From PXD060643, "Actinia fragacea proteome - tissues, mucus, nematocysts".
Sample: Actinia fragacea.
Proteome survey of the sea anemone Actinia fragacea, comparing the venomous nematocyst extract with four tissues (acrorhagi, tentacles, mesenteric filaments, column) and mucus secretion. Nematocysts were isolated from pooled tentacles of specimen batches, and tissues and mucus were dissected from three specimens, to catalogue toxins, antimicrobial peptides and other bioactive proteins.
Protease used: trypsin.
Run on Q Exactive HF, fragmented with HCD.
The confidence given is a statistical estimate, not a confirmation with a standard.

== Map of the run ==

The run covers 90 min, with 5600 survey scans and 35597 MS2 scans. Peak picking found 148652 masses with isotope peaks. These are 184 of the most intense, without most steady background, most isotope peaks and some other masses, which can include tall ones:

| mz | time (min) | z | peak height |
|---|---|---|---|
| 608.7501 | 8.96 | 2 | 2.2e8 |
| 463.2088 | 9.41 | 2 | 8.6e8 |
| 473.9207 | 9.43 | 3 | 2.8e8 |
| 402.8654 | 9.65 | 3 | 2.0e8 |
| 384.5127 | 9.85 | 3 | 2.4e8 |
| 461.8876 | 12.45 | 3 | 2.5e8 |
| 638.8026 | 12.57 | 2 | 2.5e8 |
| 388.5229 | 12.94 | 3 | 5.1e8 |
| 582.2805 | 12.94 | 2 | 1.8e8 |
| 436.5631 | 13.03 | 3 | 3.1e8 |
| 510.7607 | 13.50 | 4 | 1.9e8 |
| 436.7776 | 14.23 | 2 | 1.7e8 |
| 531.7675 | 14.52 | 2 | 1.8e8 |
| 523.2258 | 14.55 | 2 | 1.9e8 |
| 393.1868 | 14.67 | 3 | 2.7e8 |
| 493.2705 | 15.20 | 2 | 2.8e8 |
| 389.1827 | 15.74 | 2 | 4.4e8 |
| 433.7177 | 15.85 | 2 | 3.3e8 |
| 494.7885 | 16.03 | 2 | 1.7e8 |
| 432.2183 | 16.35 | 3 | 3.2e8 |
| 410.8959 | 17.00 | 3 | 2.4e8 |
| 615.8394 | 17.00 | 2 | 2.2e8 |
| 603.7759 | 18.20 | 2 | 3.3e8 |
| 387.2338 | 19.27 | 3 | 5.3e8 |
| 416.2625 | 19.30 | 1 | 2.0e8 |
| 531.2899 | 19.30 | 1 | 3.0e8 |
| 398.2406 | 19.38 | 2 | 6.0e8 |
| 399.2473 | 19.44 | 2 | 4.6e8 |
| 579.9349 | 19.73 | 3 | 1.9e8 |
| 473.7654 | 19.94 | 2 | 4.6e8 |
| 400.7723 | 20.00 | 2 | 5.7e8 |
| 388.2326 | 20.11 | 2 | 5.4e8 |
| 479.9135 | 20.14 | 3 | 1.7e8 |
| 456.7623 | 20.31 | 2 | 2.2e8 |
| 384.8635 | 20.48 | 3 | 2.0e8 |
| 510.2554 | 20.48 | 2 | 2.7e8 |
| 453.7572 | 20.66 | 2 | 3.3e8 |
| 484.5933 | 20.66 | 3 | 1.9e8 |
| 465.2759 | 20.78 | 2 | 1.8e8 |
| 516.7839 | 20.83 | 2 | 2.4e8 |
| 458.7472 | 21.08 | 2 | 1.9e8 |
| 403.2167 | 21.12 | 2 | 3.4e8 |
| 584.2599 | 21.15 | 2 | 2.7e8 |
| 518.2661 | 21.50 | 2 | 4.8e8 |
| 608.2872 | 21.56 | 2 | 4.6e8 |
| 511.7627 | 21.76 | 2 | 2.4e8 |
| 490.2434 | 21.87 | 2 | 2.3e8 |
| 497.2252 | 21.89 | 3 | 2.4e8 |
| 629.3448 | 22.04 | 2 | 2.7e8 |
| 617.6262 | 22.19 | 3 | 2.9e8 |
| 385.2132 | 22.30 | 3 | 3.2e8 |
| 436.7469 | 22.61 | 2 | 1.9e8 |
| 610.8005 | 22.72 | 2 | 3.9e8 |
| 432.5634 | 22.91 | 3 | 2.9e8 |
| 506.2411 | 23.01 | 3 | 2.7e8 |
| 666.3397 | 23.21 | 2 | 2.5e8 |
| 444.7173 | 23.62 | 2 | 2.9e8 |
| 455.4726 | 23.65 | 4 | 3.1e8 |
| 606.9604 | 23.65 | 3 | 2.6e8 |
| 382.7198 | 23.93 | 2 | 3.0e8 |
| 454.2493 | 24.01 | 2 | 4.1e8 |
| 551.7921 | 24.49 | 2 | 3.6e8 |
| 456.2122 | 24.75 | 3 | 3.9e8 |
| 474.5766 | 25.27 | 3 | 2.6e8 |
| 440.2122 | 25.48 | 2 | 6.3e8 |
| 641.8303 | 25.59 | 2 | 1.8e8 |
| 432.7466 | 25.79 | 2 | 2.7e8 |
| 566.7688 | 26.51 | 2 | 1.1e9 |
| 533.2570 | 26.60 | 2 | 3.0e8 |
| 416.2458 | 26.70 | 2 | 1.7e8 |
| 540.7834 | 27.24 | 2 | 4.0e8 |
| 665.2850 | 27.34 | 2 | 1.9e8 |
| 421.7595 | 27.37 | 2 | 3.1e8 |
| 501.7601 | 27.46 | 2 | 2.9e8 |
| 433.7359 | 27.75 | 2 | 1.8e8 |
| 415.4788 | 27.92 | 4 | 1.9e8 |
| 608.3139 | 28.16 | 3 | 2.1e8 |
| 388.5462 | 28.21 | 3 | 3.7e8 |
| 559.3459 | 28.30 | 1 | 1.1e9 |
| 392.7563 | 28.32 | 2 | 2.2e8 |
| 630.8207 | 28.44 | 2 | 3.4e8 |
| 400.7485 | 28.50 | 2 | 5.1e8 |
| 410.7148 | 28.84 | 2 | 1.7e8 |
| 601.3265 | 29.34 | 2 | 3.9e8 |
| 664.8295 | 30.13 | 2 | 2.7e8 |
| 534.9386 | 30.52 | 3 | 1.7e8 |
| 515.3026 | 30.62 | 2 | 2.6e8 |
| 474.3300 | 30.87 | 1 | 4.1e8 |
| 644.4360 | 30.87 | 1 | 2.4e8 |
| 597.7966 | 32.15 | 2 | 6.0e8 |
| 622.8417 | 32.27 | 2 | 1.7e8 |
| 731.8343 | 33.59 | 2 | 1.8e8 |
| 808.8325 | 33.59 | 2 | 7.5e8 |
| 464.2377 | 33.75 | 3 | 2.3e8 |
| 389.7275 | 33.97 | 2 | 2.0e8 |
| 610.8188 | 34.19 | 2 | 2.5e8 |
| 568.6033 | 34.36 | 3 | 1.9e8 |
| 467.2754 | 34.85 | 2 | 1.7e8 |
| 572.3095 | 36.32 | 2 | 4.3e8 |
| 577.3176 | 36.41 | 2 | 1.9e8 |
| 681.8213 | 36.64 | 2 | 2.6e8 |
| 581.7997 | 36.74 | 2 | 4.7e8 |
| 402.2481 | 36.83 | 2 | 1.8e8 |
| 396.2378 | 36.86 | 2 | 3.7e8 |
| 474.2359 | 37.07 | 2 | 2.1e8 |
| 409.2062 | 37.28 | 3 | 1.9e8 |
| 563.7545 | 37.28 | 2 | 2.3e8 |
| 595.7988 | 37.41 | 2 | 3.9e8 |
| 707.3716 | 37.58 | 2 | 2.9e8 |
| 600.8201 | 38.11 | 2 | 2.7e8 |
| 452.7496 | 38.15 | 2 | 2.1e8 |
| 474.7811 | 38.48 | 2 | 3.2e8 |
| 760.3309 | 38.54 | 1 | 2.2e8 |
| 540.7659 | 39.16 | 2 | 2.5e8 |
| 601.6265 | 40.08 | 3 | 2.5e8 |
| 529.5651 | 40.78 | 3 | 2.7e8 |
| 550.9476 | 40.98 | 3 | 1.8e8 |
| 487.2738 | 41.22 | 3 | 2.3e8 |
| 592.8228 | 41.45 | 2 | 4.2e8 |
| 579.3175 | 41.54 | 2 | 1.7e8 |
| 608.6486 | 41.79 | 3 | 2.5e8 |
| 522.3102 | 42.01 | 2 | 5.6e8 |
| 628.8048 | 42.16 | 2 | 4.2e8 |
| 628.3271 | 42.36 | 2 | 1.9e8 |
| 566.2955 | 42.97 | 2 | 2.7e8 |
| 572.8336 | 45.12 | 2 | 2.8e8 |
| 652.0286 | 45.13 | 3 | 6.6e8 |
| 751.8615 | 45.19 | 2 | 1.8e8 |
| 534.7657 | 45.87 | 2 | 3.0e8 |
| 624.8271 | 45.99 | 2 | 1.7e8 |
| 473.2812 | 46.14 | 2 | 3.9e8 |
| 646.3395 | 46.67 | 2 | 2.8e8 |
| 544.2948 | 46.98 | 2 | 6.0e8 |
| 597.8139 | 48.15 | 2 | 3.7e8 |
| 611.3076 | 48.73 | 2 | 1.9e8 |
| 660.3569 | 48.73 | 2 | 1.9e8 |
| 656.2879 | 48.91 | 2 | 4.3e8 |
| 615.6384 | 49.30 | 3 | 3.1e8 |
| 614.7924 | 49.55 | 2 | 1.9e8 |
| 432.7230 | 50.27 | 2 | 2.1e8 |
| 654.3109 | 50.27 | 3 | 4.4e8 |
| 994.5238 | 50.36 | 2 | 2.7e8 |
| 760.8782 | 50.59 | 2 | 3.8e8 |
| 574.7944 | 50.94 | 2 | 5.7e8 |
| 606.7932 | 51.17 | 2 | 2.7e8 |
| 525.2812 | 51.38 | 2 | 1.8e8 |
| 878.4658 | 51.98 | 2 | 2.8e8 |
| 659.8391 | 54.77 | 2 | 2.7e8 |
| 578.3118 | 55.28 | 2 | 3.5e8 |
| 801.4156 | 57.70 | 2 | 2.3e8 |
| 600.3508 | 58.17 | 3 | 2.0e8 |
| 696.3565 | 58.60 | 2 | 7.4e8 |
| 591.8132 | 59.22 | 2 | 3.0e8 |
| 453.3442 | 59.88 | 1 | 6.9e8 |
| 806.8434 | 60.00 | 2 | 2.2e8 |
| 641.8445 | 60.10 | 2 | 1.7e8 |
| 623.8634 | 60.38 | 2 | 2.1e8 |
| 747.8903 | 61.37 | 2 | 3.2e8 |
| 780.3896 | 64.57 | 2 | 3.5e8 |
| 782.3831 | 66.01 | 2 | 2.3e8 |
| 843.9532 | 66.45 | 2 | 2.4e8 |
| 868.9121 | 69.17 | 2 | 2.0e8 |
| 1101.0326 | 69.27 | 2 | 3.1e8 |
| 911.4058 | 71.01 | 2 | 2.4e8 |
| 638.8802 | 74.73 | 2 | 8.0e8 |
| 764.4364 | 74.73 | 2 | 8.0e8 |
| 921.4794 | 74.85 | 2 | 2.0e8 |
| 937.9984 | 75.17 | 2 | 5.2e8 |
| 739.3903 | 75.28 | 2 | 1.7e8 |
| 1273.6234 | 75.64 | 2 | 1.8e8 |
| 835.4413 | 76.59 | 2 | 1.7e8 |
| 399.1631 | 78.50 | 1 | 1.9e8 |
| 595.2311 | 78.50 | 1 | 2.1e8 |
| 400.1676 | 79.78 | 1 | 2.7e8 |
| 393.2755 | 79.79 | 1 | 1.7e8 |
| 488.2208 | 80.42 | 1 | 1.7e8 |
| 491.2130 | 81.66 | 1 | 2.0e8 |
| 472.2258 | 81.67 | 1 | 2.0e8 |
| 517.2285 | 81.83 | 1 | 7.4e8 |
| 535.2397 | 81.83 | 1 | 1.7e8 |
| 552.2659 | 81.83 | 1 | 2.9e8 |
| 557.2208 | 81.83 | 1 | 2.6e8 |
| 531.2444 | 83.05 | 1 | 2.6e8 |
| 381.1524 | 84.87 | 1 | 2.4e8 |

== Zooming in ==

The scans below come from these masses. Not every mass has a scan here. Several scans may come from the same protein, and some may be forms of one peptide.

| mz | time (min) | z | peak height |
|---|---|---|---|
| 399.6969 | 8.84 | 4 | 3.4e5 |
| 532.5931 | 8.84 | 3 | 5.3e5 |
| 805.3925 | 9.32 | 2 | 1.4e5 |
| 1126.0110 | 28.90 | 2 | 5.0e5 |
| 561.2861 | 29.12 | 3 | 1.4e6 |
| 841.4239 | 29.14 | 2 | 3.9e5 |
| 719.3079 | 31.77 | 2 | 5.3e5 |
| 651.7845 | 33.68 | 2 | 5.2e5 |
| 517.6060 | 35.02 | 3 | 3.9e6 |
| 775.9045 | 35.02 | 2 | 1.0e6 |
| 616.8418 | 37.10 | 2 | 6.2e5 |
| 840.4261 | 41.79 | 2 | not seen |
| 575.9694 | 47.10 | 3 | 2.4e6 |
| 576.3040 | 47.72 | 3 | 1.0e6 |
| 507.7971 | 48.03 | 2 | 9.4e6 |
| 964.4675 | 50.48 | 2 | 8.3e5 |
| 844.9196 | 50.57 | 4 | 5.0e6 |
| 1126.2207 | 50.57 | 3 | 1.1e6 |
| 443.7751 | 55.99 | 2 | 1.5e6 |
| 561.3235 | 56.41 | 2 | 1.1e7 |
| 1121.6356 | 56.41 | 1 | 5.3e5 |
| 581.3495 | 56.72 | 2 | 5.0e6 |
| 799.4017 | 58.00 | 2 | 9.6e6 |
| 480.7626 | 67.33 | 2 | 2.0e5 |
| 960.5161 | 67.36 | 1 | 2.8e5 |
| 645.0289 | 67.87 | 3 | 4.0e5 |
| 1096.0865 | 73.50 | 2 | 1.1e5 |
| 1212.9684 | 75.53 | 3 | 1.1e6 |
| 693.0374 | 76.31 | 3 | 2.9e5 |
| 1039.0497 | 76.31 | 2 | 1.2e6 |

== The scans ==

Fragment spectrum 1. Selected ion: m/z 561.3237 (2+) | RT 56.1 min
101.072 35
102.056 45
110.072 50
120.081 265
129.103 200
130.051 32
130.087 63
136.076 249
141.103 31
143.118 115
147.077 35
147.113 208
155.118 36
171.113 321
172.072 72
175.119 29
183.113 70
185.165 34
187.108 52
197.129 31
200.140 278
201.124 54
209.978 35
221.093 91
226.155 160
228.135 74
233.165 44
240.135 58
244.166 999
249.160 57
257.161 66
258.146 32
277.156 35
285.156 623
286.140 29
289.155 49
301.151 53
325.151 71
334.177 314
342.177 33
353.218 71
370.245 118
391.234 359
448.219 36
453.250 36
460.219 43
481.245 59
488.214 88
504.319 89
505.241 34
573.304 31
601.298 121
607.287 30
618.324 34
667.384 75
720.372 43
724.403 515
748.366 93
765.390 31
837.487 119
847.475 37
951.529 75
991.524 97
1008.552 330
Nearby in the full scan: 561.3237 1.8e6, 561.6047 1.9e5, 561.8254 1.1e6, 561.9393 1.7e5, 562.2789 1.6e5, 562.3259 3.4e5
Peptide matches:
1. IGNIGYLFPK 0.99
Assignments:
immonium F	120.081
y1-H2O	129.103
y1-NH3	130.087
immonium Y	136.076
a2	143.118
y1	147.113
b2	171.113
GN internal	172.072
NI-CO internal	200.140
GY internal	221.093
y2-H2O	226.155
NI internal	228.135
y2	244.166
YL-CO internal	249.160
a3	257.161
YL internal	277.156
b3	285.156
IGY internal	334.177
GNIG internal	342.177
y3	391.234
NIGY internal	448.219
GYLF internal	481.245
y4	504.319
b6-NH3	601.298
b6	618.324
y5	667.384
y6	724.403
y7	837.487
y8	951.529
y9-NH3	991.524
y9	1008.552

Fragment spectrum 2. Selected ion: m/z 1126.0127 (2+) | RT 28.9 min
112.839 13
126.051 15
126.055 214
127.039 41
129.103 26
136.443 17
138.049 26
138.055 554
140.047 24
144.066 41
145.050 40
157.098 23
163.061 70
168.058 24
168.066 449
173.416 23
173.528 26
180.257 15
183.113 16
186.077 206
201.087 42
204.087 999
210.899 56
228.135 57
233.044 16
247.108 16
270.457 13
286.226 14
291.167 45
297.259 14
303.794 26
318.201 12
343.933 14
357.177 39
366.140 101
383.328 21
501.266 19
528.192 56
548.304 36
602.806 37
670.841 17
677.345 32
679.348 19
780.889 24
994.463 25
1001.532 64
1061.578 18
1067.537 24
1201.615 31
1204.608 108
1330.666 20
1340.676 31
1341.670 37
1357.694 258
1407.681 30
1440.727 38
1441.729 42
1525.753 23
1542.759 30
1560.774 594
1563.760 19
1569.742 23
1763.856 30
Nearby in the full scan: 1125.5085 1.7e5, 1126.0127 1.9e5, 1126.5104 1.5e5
Peptide matches:
1. GVAEPLN(+892.32)ESGISGK as its M+1 isotope 0.90
Assignments:
a2	129.103
HexNAc fragment	138.055
HexNAc fragment	144.066
b2	157.098
HexNAc-2H2O	168.066
HexNAc-H2O	186.077
AE internal	201.087
HexNAc	204.087
b3	228.135
y3	291.167
b4	357.177
HexHexNAc	366.140
y10(2+)	501.266
Hex2HexNAc	528.192
y6	548.304
y7	677.345
Y0(2+)	679.348
Y1(2+)	780.889
y10	1001.532
b11	1067.537
y12	1201.615
Y0	1357.694
Y1	1560.774
Y2	1763.856

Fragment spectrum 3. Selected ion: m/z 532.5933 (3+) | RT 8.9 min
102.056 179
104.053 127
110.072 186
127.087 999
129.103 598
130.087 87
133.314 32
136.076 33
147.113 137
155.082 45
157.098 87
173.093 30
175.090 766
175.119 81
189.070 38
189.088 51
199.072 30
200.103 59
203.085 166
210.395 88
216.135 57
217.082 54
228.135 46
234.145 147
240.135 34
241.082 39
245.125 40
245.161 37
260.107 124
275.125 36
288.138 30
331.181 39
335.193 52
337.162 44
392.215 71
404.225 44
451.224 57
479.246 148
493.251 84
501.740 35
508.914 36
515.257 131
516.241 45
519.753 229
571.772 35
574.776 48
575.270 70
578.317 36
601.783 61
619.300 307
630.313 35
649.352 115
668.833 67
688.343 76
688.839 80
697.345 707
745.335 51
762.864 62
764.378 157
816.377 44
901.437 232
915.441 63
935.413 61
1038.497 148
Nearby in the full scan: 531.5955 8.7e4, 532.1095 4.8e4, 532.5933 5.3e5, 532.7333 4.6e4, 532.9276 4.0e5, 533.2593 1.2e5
Peptide matches:
1. AMGVAQHHDAVSGTSK 0.99
Assignments:
immonium M	104.053
immonium H	110.072
y1-H2O	129.103
y1-NH3	130.087
y1	147.113
GV internal	157.098
a2	175.090
MG internal	189.070
TS internal	189.088
AQ internal	200.103
b2	203.085
y2-H2O	216.135
GVA internal	228.135
y2	234.145
b3	260.107
HH internal	275.125
MGV internal	288.138
y3	335.193
AQH internal	337.162
y4	392.215
y9(2+)	451.224
y5	479.246
y15(3+)	508.914
y10(2+)	519.753
y11-H2O(2+)	574.776
y11-NH3(2+)	575.270
y6	578.317
y12(2+)	619.300
y7	649.352
y13(2+)	668.833
y14-H2O(2+)	688.343
y14-H2O(2+) isotope	688.839
y14(2+)	697.345
y15(2+)	762.864
y8	764.378
y9	901.437
y10	1038.497

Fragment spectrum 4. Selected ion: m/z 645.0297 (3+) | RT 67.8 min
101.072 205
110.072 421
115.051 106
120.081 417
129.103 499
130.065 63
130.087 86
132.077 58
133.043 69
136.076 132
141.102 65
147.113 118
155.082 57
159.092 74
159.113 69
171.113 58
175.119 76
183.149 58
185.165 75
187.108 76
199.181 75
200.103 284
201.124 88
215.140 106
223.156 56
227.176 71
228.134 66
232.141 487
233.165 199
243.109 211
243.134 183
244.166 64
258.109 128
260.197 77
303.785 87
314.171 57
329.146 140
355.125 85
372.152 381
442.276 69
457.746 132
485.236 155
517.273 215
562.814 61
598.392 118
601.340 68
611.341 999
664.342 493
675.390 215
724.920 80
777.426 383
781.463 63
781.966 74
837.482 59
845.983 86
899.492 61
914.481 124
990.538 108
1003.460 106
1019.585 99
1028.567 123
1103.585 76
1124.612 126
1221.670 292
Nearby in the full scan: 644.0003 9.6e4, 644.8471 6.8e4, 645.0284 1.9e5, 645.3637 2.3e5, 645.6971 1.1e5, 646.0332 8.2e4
Peptide matches:
1. (+43.01)-AQELVKPPIHLFGIDGR 0.85
Assignments:
immonium Q	101.072
immonium H	110.072
b1	115.051
immonium F	120.081
GI internal	171.113
y1	175.119
EL-CO internal	215.140
y2	232.141
b2	243.109
EL internal	243.134
QE internal	258.109
b3-NH3	355.125
b3	372.152
y8(2+)	457.746
b4	485.236
y5	517.273
y10(2+)	562.814
y11(2+)	611.341
y6	664.342
y12(2+)	675.390
y13(2+)	724.920
y7	777.426
y14(2+)	781.463
y14(2+) isotope	781.966
y15-NH3(2+)	837.482
y15(2+)	845.983
y8	914.481
b9	1019.585
y10	1124.612
y11	1221.670

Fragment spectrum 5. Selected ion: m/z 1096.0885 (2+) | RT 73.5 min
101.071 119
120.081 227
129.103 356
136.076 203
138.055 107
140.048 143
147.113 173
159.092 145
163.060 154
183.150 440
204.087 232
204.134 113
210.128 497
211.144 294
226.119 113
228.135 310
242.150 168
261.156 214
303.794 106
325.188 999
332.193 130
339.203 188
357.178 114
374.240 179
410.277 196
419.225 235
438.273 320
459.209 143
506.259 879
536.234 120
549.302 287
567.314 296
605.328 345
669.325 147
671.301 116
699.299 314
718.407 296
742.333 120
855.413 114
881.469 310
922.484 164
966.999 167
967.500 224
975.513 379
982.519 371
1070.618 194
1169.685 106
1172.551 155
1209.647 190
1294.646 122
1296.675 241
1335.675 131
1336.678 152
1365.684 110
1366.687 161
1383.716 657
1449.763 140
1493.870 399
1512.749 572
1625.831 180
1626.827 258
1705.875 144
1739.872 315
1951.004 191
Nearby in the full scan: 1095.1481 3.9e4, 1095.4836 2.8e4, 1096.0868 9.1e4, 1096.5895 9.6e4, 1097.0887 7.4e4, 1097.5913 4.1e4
Peptide matches:
1. GAIPLNLESSNITYLVSSANK 0.99
Assignments:
a2	101.071
y1-H2O	129.103
immonium Y	136.076
y1	147.113
IP-CO internal	183.150
IP internal	211.144
LN internal	228.135
b3	242.150
y2	261.156
PLN internal	325.188
y3	332.193
b4	339.203
NLE internal	357.178
y4	419.225
IPLN internal	438.273
y5	506.259
b6-NH3	549.302
PLNLE internal	567.314
y6	605.328
y7	718.407
y8	881.469
y18-NH3(2+)	966.999
y18-NH3(2+) isotope	967.500
y18(2+)	975.513
b10	982.519
b12	1209.647
y12	1296.675
y13-H2O	1365.684
y13-NH3	1366.687
y13	1383.716
y14	1512.749
y15	1625.831
y15 isotope	1626.827
y16	1739.872

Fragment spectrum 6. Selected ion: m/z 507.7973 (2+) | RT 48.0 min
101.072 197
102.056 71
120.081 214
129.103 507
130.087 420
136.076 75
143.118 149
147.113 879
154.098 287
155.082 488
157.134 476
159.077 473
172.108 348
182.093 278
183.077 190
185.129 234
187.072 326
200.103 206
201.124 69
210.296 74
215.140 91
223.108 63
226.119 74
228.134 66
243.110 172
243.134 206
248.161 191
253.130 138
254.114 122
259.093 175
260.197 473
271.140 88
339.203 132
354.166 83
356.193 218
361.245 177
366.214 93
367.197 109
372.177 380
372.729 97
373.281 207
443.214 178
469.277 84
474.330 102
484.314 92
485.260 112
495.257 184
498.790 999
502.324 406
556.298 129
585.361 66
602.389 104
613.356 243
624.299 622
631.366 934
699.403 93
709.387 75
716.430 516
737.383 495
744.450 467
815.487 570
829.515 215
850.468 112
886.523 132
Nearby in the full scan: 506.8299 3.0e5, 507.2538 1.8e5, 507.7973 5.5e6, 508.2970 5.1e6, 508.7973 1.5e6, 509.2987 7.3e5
Peptide matches:
1. QAALEELLK 0.99
Assignments:
a1	101.072
immonium E	102.056
y1-H2O	129.103
y1-NH3	130.087
y1	147.113
AL-CO internal	157.134
a2	172.108
b2-H2O	182.093
b2-NH3	183.077
AL internal	185.129
b2	200.103
LE-CO internal	215.140
LE internal	243.134
b3-H2O	253.130
b3-NH3	254.114
EE internal	259.093
y2	260.197
b3	271.140
LEE-H2O internal	354.166
b4-H2O	366.214
b4-NH3	367.197
LEE internal	372.177
y6(2+)	372.729
y3	373.281
ALEE internal	443.214
y4-H2O	484.314
LEEL internal	485.260
b5-H2O	495.257
precursor-H2O(2+)	498.790
y4	502.324
y5-H2O	613.356
b6-H2O	624.299
y5	631.366
b7-H2O	737.383
y6	744.450
y7	815.487
b8-H2O	850.468
y8	886.523

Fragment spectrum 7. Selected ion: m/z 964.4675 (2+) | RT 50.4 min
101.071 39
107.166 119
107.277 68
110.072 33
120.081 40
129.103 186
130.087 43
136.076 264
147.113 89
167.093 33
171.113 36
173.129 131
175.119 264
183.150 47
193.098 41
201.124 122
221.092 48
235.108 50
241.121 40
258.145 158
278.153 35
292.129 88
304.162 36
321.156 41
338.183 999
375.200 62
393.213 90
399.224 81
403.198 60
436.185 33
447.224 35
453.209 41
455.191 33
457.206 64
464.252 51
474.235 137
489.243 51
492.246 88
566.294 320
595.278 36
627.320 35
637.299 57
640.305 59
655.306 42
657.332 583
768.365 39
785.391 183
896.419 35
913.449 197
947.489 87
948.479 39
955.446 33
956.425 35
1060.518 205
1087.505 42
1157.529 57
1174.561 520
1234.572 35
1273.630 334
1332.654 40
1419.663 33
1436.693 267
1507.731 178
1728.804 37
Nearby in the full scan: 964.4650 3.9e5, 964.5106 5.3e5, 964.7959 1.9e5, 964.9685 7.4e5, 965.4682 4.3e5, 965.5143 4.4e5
Peptide matches:
1. SLGYAYVNFQQPANAER 0.99
Assignments:
immonium Q	101.071
immonium F	120.081
immonium Y	136.076
LG internal	171.113
a2	173.129
y1	175.119
GY-CO internal	193.098
b2	201.124
GY internal	221.092
YA internal	235.108
b3	258.145
GYA internal	292.129
y2	304.162
y3	375.200
b4-H2O	403.198
GYAY internal	455.191
a5	464.252
b5-H2O	474.235
y4	489.243
b5	492.246
b6-H2O	637.299
y6-NH3	640.305
b6	655.306
y6	657.332
y7-NH3	768.365
y7	785.391
y8-NH3	896.419
y8	913.449
y9	1060.518
y10-NH3	1157.529
y10	1174.561
y11	1273.630
y12-NH3	1419.663
y12	1436.693
y13	1507.731

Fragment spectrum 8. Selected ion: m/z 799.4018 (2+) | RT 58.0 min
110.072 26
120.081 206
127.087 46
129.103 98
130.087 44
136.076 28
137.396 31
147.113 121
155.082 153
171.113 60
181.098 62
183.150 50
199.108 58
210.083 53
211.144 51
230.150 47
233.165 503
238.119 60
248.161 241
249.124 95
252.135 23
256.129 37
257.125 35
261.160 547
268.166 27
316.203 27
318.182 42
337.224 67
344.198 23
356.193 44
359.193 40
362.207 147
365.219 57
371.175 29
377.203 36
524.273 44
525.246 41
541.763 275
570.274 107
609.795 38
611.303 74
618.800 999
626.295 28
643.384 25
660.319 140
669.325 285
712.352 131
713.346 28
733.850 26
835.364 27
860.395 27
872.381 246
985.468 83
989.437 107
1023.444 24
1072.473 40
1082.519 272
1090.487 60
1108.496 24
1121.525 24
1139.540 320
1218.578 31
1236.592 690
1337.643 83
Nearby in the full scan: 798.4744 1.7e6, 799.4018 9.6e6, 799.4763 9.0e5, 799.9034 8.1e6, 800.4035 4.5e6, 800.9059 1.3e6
Peptide matches:
1. LFTPGPLC(+57.02)TSFETK 0.99
Assignments:
immonium F	120.081
PG-CO internal	127.087
y1-H2O	129.103
y1-NH3	130.087
y1	147.113
PG internal	155.082
TP-CO internal	171.113
TP-H2O internal	181.098
PL-CO internal	183.150
TP internal	199.108
PL internal	211.144
y2-H2O	230.150
a2	233.165
TPG-H2O internal	238.119
y2	248.161
FT internal	249.124
PGP internal	252.135
TPG internal	256.129
b2	261.160
GPL internal	268.166
b3-H2O	344.198
y3-H2O	359.193
b3	362.207
PGPL internal	365.219
PLC(+57.02) internal	371.175
y3	377.203
y4	524.273
PGPLC(+57.02) internal	525.246
y9(2+)	541.763
y10(2+)	570.274
y11-H2O(2+)	609.795
y5	611.303
y11(2+)	618.800
PGPLC(+57.02)T internal	626.295
y12-H2O(2+)	660.319
y12(2+)	669.325
y6	712.352
y13-H2O(2+)	733.850
y7	872.381
y8	985.468
y9	1082.519
y10-H2O	1121.525
y10	1139.540
y11-H2O	1218.578
y11	1236.592
y12	1337.643

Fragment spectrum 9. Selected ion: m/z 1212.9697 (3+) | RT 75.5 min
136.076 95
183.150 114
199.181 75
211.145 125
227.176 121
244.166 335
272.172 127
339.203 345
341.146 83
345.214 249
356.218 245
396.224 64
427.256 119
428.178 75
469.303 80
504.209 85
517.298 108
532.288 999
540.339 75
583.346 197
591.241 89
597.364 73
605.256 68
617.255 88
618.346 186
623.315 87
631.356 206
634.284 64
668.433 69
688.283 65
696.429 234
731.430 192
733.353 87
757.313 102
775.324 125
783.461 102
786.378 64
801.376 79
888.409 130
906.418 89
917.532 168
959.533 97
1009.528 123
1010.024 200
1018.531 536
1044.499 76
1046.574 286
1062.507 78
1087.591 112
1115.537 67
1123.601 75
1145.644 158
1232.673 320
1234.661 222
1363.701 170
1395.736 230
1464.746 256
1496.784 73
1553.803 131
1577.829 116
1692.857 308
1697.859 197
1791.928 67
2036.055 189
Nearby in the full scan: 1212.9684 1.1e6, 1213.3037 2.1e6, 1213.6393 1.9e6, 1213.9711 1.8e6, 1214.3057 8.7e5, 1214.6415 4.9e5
Peptide matches:
1. LLEIAGVSPNEYTTIPLQGSGTYSVESVITTATPK 0.99
Assignments:
immonium Y	136.076
IP-CO internal	183.150
a2	199.181
IP internal	211.145
b2	227.176
y2	244.166
PLQ internal	339.203
PNE internal	341.146
y3	345.214
b3	356.218
PLQG internal	396.224
LEIA internal	427.256
SPNE internal	428.178
b4	469.303
PNEY internal	504.209
y5	517.298
b5	540.339
b6	597.364
PNEYT internal	605.256
y6	618.346
a7	668.433
b7	696.429
y7	731.430
b8	783.461
y9	917.532
y20-H2O(2+)	1009.528
y20-NH3(2+)	1010.024
y20(2+)	1018.531
y10	1046.574
b11	1123.601
y11	1145.644
y12	1232.673
y13	1395.736
y14	1496.784
y15	1553.803
y17	1697.859
y20	2036.055

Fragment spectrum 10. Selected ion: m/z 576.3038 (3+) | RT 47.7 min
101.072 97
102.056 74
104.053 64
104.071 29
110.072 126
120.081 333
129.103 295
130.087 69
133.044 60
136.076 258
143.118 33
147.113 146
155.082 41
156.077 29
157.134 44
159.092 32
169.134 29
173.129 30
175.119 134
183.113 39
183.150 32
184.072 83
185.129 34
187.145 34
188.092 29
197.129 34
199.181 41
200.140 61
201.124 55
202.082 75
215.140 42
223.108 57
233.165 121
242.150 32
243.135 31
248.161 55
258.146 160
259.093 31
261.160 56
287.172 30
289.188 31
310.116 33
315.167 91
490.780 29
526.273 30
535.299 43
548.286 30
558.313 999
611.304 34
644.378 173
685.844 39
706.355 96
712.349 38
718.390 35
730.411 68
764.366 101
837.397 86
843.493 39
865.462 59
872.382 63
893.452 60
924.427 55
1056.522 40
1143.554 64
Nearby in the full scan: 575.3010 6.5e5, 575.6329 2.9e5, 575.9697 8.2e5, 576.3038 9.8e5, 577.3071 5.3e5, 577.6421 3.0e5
Peptide matches:
1. KLFTPGPLC(+57.02)TSFETK as its M+1 isotope 0.90
Assignments:
immonium E	102.056
immonium F	120.081
y1-H2O	129.103
y1-NH3	130.087
immonium C(cam)	133.044
y1	147.113
y2	248.161
y5	611.304
b6	644.378
y6	712.349
y7	872.382

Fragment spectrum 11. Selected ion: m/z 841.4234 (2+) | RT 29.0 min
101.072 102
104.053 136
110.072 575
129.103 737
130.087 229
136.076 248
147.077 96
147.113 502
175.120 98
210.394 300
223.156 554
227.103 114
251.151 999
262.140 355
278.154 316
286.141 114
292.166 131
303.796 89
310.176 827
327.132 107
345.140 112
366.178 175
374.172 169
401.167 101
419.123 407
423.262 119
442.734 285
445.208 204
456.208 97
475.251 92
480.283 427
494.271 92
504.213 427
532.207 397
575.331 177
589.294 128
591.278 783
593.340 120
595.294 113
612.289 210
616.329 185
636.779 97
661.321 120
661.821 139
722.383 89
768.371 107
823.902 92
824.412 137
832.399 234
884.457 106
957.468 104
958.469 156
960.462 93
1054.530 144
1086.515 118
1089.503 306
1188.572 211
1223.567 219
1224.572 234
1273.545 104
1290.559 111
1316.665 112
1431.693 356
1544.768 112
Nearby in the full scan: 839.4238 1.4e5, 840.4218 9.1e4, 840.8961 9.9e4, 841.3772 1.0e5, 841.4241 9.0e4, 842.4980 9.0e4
Peptide matches:
1. HLDKVEEELNNVDK 0.99
Assignments:
immonium H	110.072
y1-H2O	129.103
y1-NH3	130.087
y1	147.113
a2	223.156
b2	251.151
y2	262.140
b3	366.178
y4	475.251
b4	494.271
b5-H2O	575.331
y5	589.294
b5	593.340
b10-H2O(2+)	595.294
b11(2+)	661.321
b11(2+) isotope	661.821
b6	722.383
b13(2+)	768.371
y8	960.462
y9	1089.503
y10	1188.572
y11	1316.665
y12	1431.693
y13	1544.768

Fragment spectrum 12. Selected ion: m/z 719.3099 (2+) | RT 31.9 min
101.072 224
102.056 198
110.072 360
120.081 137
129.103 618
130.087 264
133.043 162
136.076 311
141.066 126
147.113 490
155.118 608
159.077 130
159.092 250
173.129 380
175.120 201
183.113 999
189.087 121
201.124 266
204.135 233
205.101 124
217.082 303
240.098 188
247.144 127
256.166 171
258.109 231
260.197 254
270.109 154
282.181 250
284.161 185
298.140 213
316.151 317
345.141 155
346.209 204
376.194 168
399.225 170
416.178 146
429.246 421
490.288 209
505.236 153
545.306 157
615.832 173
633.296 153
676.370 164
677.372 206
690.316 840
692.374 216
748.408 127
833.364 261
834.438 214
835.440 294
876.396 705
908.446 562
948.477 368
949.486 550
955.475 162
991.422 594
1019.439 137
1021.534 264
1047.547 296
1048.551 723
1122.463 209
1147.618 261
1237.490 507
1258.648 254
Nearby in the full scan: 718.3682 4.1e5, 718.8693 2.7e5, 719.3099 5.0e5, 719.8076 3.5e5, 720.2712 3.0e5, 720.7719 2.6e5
Peptide matches:
1. VTDMDWGQESNR 0.99
Assignments:
immonium Q	101.072
immonium E	102.056
immonium W	159.092
a2	173.129
y1	175.120
b2-H2O	183.113
b2	201.124
b3-H2O	298.140
b3	316.151
QES internal	345.141
y3	376.194
y4	505.236
y5	633.296
y6	690.316
y7	876.396
y8	991.422
y9	1122.463
y10	1237.490

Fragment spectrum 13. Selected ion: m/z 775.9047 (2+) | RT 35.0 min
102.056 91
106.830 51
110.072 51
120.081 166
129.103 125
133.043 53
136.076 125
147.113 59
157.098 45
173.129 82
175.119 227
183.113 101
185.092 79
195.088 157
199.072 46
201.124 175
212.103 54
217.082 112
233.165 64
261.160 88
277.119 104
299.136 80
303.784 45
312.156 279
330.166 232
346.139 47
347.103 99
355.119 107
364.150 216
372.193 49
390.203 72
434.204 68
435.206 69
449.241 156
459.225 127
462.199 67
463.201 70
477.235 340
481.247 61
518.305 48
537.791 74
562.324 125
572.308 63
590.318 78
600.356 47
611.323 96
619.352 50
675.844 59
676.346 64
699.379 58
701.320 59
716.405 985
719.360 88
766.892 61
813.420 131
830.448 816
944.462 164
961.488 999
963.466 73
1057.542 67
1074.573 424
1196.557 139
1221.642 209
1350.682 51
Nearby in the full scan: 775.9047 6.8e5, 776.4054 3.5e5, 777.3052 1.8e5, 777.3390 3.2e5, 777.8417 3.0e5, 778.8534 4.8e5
Peptide matches:
1. LSEFLMNPTTNKR 0.99
Assignments:
immonium E	102.056
immonium F	120.081
a2	173.129
y1	175.119
b2-H2O	183.113
SE-H2O internal	199.072
b2	201.124
NP internal	212.103
SE internal	217.082
FL-CO internal	233.165
FL internal	261.160
EF internal	277.119
b3-H2O	312.156
b3	330.166
SEF-H2O internal	346.139
SEF internal	364.150
EFL-H2O internal	372.193
EFL internal	390.203
a4	449.241
b4-H2O	459.225
b4	477.235
y8(2+)	481.247
y4	518.305
y9(2+)	537.791
a5	562.324
b5-H2O	572.308
b5	590.318
y10(2+)	611.323
y5	619.352
y11(2+)	675.844
y11(2+) isotope	676.346
y6-NH3	699.379
y6	716.405
y12(2+)	719.360
precursor-H2O(2+)	766.892
y7-NH3	813.420
y7	830.448
y8-NH3	944.462
y8	961.488
y9-NH3	1057.542
y9	1074.573
y10	1221.642
y11	1350.682

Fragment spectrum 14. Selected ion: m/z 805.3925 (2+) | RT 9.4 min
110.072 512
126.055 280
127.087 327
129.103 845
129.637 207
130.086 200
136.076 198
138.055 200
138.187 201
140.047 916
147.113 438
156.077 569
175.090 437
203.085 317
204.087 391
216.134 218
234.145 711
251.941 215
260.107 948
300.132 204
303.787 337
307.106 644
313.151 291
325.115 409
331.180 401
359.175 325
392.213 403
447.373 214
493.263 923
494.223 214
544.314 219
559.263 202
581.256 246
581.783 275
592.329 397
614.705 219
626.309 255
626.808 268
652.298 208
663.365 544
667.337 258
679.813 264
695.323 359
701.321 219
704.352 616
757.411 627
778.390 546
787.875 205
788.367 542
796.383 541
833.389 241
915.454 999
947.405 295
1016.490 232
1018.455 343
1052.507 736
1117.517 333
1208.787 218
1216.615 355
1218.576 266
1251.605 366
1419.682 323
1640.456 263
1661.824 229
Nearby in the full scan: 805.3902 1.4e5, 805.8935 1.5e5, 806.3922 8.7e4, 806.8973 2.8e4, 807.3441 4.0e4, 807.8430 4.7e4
Peptide matches: no confident match

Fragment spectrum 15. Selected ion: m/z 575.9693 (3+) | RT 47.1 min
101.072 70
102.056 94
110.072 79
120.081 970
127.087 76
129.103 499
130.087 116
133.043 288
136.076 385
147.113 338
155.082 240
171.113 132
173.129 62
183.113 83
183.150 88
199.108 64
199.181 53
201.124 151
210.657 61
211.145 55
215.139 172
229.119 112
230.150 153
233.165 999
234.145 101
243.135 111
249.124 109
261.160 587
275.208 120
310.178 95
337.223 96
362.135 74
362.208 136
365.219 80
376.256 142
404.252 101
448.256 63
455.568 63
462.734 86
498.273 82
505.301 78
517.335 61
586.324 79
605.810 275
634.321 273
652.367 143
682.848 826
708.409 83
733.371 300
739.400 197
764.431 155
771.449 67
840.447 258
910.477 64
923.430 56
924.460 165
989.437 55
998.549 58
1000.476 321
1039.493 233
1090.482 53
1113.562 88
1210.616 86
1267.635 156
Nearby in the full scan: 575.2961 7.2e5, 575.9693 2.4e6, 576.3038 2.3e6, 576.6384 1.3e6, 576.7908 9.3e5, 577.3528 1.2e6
Compared with scan 8, this peptide measures about 128.10 Da heavier. The peaks in common include scan 8's b2, b3 and y1. Shifted by that mass: scan 8's y2 to 376.256 (y3 here), y3 to 505.301 (y4 here), y4 to 652.367 (y5 here), y5 to 739.400 (y6 here), y6 to 840.447 (y7 here).
Peptide matches:
1. LFTPGPLC(+57.02)TSFETKK 0.99
Assignments:
immonium E	102.056
immonium F	120.081
PG-CO internal	127.087
y1-H2O	129.103
y1-NH3	130.087
immonium C(cam)	133.043
y1	147.113
PG internal	155.082
TP-CO internal	171.113
PL-CO internal	183.150
TP internal	199.108
PL internal	211.145
TK internal	230.150
a2	233.165
FT internal	249.124
b2	261.160
y2	275.208
b3	362.208
PGPL internal	365.219
y3	376.256
y12(3+)	455.568
b5-H2O	498.273
y4	505.301
y10(2+)	605.810
y11(2+)	634.321
y5	652.367
y12(2+)	682.848
b7-H2O	708.409
y13(2+)	733.371
y6	739.400
y7	840.447
y8	1000.476
y9	1113.562
y10	1210.616
y11	1267.635

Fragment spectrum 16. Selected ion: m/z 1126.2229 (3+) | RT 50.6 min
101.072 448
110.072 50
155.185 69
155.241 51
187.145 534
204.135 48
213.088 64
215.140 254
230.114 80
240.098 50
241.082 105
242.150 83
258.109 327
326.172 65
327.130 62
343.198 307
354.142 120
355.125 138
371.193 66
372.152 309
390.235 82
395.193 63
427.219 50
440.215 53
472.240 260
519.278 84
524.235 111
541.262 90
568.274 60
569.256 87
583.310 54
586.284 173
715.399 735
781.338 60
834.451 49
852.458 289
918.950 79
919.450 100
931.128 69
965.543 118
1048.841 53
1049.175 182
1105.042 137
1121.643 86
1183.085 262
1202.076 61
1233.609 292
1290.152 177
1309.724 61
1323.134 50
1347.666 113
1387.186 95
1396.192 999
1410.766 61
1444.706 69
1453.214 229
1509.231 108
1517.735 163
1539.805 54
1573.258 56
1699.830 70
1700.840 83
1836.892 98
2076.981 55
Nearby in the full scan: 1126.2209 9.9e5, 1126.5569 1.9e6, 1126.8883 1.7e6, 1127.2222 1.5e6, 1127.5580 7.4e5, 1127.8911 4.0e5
Peptide matches:
1. TLQENPDLTGVC(+57.02)IVHC(+57.02)ETSTGVIHPVESVGK 0.99
Assignments:
immonium Q	101.072
immonium H	110.072
a2	187.145
y2	204.135
PD internal	213.088
b2	215.140
QE-CO internal	230.114
QE-H2O internal	240.098
LQ internal	242.150
QE internal	258.109
b3-NH3	326.172
NPD internal	327.130
b3	343.198
QEN-H2O internal	354.142
LQE internal	371.193
QEN internal	372.152
y4	390.235
PDLT internal	427.219
NPDL internal	440.215
b4	472.240
y5	519.278
b5-H2O	568.274
b5-NH3	569.256
PDLTGV internal	583.310
b5	586.284
y7	715.399
b7-NH3	781.338
y8-H2O	834.451
y8	852.458
y17(2+)	918.950
y17(2+) isotope	919.450
y9	965.543
y20(2+)	1105.042
y11	1121.643
y22(2+)	1183.085
y23(2+)	1233.609
y24(2+)	1290.152
y13	1309.724
b24-NH3(2+)	1323.134
y25(2+)	1347.666
y26-H2O(2+)	1387.186
y26(2+)	1396.192
y14	1410.766
y27-NH3(2+)	1444.706
y27(2+)	1453.214
y28-NH3(2+)	1509.231
y28(2+)	1517.735
y15	1539.805
y29-NH3(2+)	1573.258
y16	1699.830
y16 isotope	1700.840
y17	1836.892

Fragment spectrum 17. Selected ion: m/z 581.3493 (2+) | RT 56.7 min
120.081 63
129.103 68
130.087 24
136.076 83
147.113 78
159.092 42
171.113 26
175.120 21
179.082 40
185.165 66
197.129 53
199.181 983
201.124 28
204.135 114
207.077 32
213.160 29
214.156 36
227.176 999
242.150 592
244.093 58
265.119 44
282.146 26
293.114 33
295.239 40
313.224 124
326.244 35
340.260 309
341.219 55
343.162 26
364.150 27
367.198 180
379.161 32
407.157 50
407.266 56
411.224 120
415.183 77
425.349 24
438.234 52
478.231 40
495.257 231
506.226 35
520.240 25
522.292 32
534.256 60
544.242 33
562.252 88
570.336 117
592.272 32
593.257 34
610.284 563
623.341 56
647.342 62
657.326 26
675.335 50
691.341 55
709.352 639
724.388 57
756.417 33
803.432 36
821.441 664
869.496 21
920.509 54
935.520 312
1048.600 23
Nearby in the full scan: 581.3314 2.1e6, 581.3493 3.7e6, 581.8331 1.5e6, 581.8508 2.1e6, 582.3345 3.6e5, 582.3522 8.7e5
Peptide matches:
1. LLLIVN(+0.98)GAYGK 0.99
Assignments:
y1-H2O	129.103
y1-NH3	130.087
immonium Y	136.076
y1	147.113
IV-CO internal	185.165
a2	199.181
y2	204.135
IV internal	213.160
b2	227.176
N(+0.98)GA internal	244.093
LIV internal	326.244
b3	340.260
VN(+0.98)GA internal	343.162
y3	367.198
N(+0.98)GAY internal	407.157
y4	438.234
y5-NH3	478.231
y5	495.257
y6-NH3	593.257
y6	610.284
y7	709.352
y9	935.520
y10	1048.600

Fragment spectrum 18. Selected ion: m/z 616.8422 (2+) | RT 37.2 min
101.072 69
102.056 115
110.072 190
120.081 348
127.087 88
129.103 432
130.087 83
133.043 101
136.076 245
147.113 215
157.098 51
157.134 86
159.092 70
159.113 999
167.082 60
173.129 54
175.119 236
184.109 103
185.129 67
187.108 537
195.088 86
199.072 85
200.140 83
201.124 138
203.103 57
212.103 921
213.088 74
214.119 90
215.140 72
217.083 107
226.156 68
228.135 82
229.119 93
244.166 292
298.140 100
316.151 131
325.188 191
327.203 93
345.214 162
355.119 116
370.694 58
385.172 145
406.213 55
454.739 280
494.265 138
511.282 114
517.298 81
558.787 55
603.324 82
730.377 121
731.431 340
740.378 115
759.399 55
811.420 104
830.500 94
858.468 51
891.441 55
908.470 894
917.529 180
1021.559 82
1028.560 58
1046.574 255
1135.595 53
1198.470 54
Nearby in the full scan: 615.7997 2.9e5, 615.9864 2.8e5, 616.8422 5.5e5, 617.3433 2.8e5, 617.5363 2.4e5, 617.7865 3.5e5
Compared with scan 9, this peptide measures about 2404.22 Da lighter. Shared peaks include that scan's y2, y3, y5, y7, y9 and y10.
Peptide matches:
1. SVESVITTATPK 0.99
Assignments:
immonium E	102.056
y1-H2O	129.103
y1-NH3	130.087
y1	147.113
a2	159.113
b2	187.108
y2-H2O	226.156
y2	244.166
b3-H2O	298.140
b3	316.151
y3-H2O	327.203
y3	345.214
b4-H2O	385.172
y5	517.298
y7	731.431
y8	830.500
y9	917.529
y10-H2O	1028.560
y10	1046.574

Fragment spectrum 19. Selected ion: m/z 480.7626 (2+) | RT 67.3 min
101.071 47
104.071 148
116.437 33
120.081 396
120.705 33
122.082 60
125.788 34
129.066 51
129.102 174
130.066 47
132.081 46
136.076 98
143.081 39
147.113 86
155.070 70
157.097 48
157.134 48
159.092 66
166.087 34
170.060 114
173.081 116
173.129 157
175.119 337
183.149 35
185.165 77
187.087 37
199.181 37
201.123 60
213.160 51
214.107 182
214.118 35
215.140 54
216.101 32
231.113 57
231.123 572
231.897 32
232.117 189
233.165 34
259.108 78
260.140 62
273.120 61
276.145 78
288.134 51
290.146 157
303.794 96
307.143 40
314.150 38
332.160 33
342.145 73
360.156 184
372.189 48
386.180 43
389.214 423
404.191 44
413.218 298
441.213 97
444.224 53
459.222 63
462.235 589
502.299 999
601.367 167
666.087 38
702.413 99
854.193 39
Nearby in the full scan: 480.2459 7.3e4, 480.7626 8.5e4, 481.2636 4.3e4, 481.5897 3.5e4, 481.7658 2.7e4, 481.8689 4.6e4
Peptide matches:
1. (-17.03)-QFTVLVDR 0.99
Assignments:
immonium Q	101.071
immonium F	120.081
TV-CO internal	173.129
y1	175.119
VL-CO internal	185.165
TV internal	201.123
VL internal	213.160
a2	231.113
b2	259.108
y2-NH3	273.120
y2	290.146
a3	332.160
b3-H2O	342.145
b3	360.156
y3-NH3	372.189
y3	389.214
b4-H2O	441.213
b4	459.222
y4	502.299
y5	601.367
y6	702.413

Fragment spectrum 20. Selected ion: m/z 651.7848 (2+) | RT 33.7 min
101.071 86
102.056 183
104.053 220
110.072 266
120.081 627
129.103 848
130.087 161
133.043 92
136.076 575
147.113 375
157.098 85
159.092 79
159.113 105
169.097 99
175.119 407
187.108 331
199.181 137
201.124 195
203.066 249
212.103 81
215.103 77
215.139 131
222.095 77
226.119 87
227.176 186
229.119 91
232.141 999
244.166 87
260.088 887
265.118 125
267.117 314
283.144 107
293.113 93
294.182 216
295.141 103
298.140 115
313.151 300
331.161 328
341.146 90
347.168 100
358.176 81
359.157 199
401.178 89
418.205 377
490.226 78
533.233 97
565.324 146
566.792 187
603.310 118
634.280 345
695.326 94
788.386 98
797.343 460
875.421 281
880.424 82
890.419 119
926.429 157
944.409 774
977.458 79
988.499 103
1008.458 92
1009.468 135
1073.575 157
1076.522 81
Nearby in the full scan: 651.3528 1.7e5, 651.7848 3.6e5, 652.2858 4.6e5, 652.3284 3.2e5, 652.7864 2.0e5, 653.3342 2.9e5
Peptide matches:
1. SDGVFYTDAN(+0.98)GR 0.99
Assignments:
immonium F	120.081
GV-CO internal	129.103
immonium Y	136.076
GV internal	157.098
y1	175.119
b2	203.066
y2	232.141
b3	260.088
YT internal	265.118
a4	331.161
b4-H2O	341.146
y3	347.168
b4	359.157
y4-NH3	401.178
y4	418.205
y5	533.233
y6	634.280
y7	797.343
y8	944.409

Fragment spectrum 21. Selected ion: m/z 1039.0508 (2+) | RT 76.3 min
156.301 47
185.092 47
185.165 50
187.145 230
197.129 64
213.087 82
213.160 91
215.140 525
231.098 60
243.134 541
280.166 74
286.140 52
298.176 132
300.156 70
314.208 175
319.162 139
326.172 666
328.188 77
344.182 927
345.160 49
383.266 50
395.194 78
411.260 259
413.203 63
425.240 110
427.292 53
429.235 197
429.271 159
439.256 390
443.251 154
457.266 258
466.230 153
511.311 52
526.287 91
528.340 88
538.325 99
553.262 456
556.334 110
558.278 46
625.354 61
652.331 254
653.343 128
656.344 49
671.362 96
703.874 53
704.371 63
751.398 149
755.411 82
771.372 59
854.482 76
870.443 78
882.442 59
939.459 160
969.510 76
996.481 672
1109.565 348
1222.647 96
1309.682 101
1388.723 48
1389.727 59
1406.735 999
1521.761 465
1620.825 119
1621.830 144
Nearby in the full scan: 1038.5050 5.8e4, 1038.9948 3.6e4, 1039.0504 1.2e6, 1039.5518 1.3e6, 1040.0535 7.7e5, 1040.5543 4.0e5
Peptide matches:
1. LETLVDPSLIGGMVVSFGDK 0.99
Assignments:
PS internal	185.092
LV-CO internal	185.165
DP internal	213.087
LV internal	213.160
a2	215.140
ET internal	231.098
b2	243.134
PSL-H2O internal	280.166
PSL internal	298.176
TLV internal	314.208
y3	319.162
b3-H2O	326.172
LVD internal	328.188
b3	344.182
GGMV internal	345.160
PSLI internal	411.260
DPSL internal	413.203
LVDP internal	425.240
TLVD internal	429.235
a4	429.271
b4-H2O	439.256
ETLV internal	443.251
b4	457.266
y4	466.230
a5	528.340
b5-H2O	538.325
y5	553.262
b5	556.334
y6	652.331
b6	671.362
y14(2+)	703.874
y14(2+) isotope	704.371
y7	751.398
y8	882.442
y9	939.459
y10	996.481
y11	1109.565
y12	1222.647
y13	1309.682
y14-H2O	1388.723
y14-H2O isotope	1389.727
y14	1406.735
y15	1521.761
y16	1620.825
y16 isotope	1621.830

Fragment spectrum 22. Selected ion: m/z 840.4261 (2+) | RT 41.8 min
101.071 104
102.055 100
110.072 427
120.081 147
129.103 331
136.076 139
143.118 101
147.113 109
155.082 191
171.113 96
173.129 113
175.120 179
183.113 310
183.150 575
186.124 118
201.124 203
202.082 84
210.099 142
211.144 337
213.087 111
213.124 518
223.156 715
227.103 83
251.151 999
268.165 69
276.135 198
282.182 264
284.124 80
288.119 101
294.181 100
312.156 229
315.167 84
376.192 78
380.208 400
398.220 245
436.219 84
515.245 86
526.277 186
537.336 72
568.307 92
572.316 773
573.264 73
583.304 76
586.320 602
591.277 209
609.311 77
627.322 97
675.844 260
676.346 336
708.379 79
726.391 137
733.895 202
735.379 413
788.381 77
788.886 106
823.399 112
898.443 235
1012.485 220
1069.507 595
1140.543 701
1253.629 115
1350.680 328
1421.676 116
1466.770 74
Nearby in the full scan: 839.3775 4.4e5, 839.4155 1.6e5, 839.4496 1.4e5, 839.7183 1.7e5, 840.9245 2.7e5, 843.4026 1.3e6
Peptide matches:
1. VTEPIAGNYYPVNSR 0.99
Assignments:
immonium E	102.055
immonium Y	136.076
a2	173.129
y1	175.120
b2-H2O	183.113
b2	201.124
PIA internal	282.182
b3-H2O	312.156
y3	376.192
y5	572.316
y11(2+)	627.322
y12(2+)	675.844
y12(2+) isotope	676.346
y6	735.379
y7	898.443
y8	1012.485
y9	1069.507
y10	1140.543
y11	1253.629
y12	1350.680

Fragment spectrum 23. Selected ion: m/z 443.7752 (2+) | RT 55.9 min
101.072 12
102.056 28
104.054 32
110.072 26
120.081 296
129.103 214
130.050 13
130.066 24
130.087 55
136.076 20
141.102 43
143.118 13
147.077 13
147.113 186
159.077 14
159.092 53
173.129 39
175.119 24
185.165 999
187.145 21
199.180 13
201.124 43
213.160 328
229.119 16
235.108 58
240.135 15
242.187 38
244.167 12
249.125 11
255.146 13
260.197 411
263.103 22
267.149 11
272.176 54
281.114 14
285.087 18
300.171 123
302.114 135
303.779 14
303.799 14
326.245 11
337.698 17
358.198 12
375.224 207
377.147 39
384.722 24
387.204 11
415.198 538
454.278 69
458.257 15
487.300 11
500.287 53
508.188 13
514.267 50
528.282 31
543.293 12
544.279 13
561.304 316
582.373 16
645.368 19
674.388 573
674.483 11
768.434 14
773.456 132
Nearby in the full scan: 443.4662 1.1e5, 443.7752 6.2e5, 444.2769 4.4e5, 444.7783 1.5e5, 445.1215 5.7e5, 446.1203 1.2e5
Peptide matches:
1. LVIWDIK 0.99
Assignments:
y1-H2O	129.103
y1-NH3	130.087
y1	147.113
immonium W	159.092
a2	185.165
DI-CO internal	201.124
b2	213.160
DI internal	229.119
y2-H2O	242.187
y2	260.197
IW-CO internal	272.176
IW internal	300.171
WD internal	302.114
b3	326.245
y5(2+)	337.698
y3-NH3	358.198
y3	375.224
IWD internal	415.198
VIWD internal	514.267
IWDI internal	528.282
y4-H2O	543.293
y4-NH3	544.279
y4	561.304
y5	674.388
y6	773.456

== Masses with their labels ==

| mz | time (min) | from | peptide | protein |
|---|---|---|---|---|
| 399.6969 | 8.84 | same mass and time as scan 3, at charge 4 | AMGVAQHHDAVSGTSK | Alpha-mannosidase (A0A6P8HGV7) |
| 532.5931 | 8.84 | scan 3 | AMGVAQHHDAVSGTSK | Alpha-mannosidase (A0A6P8HGV7) |
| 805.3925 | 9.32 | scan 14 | not assigned | - |
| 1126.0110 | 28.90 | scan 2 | GVAEPLN(+892.32)ESGISGK as its M+1 isotope | Alpha-mannosidase (A0A6P8HGV7) |
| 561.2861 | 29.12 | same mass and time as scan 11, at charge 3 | HLDKVEEELNNVDK | Oligomycin sensitivity conferral protein (A0A6P8IVB4) |
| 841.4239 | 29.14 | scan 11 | HLDKVEEELNNVDK | Oligomycin sensitivity conferral protein (A0A6P8IVB4) |
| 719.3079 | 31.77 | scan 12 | VTDMDWGQESNR | Actin-related protein 2/3 complex subunit (A0A6P8HNC4) |
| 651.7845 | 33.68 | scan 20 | SDGVFYTDAN(+0.98)GR | Alpha-mannosidase (A0A6P8HGV7) |
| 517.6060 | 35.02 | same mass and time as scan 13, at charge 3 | LSEFLMNPTTNKR | Oligomycin sensitivity conferral protein (A0A6P8IVB4) |
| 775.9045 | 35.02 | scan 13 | LSEFLMNPTTNKR | Oligomycin sensitivity conferral protein (A0A6P8IVB4) |
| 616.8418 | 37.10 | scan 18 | SVESVITTATPK | Alanine--glyoxylate aminotransferase (A0A6P8IH56) |
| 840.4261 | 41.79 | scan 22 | VTEPIAGNYYPVNSR | Alpha-mannosidase (A0A6P8HGV7) |
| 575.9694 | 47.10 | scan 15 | LFTPGPLC(+57.02)TSFETKK | Alanine--glyoxylate aminotransferase (A0A6P8IH56) |
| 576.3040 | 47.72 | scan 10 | KLFTPGPLC(+57.02)TSFETK as its M+1 isotope | Alanine--glyoxylate aminotransferase (A0A6P8IH56) |
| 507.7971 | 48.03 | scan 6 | QAALEELLK | Oligomycin sensitivity conferral protein (A0A6P8IVB4) |
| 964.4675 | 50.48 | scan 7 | SLGYAYVNFQQPANAER | Polyadenylate-binding protein (A0A6P8H2S9) |
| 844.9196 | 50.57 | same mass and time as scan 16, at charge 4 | TLQENPDLTGVC(+57.02)IVHC(+57.02)ETSTGVIHPVESVGK | Alanine--glyoxylate aminotransferase (A0A6P8IH56) |
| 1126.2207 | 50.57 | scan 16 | TLQENPDLTGVC(+57.02)IVHC(+57.02)ETSTGVIHPVESVGK | Alanine--glyoxylate aminotransferase (A0A6P8IH56) |
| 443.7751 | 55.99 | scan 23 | LVIWDIK | Actin-related protein 2/3 complex subunit (A0A6P8HNC4) |
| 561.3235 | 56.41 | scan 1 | IGNIGYLFPK | Alanine--glyoxylate aminotransferase (A0A6P8IH56) |
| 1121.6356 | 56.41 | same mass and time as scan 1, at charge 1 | IGNIGYLFPK | Alanine--glyoxylate aminotransferase (A0A6P8IH56) |
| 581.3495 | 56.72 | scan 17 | LLLIVN(+0.98)GAYGK | Alanine--glyoxylate aminotransferase (A0A6P8IH56) |
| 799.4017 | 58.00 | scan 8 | LFTPGPLC(+57.02)TSFETK | Alanine--glyoxylate aminotransferase (A0A6P8IH56) |
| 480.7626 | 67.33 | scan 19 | (-17.03)-QFTVLVDR | Alpha-mannosidase (A0A6P8HGV7) |
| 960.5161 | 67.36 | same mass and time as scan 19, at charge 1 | (-17.03)-QFTVLVDR | Alpha-mannosidase (A0A6P8HGV7) |
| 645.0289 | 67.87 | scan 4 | (+43.01)-AQELVKPPIHLFGIDGR | Oligomycin sensitivity conferral protein (A0A6P8IVB4) |
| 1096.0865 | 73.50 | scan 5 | GAIPLNLESSNITYLVSSANK | Alanine--glyoxylate aminotransferase (A0A6P8IH56) |
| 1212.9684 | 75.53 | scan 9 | LLEIAGVSPNEYTTIPLQGSGTYSVESVITTATPK | Alanine--glyoxylate aminotransferase (A0A6P8IH56) |
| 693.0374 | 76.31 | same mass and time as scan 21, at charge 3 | LETLVDPSLIGGMVVSFGDK | Oligomycin sensitivity conferral protein (A0A6P8IVB4) |
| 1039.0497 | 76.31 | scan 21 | LETLVDPSLIGGMVVSFGDK | Oligomycin sensitivity conferral protein (A0A6P8IVB4) |

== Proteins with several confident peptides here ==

- Scans 1, 5, 8, 9, 10, 15, 16, 17 and 18: 9 peptides of Alanine--glyoxylate aminotransferase (LOC116301113, A0A6P8IH56, Actinia tenebrosa). These scans cover residues 53-68, 92-126, 131-141, 173-203, 223-243 and 389-398 of its 422 residues.
- Scans 2, 3, 19, 20 and 22: 5 peptides of Alpha-mannosidase (LOC116289045, A0A6P8HGV7, Actinia tenebrosa). These scans cover residues 408-423, 726-737, 754-768, 777-784 and 811-824 of its 1006 residues.
- Scans 4, 6, 11, 13 and 21: 5 peptides of Oligomycin sensitivity conferral protein (LOC116305289, A0A6P8IVB4, Actinia tenebrosa). These scans cover residues 30-46, 60-73, 81-93, 96-104 and 180-199 of its 220 residues.
- Scans 12 and 23: 2 peptides of Actin-related protein 2/3 complex subunit (LOC116291185, A0A6P8HNC4, Actinia tenebrosa). These scans cover residues 58-69 and 358-364 of its 376 residues.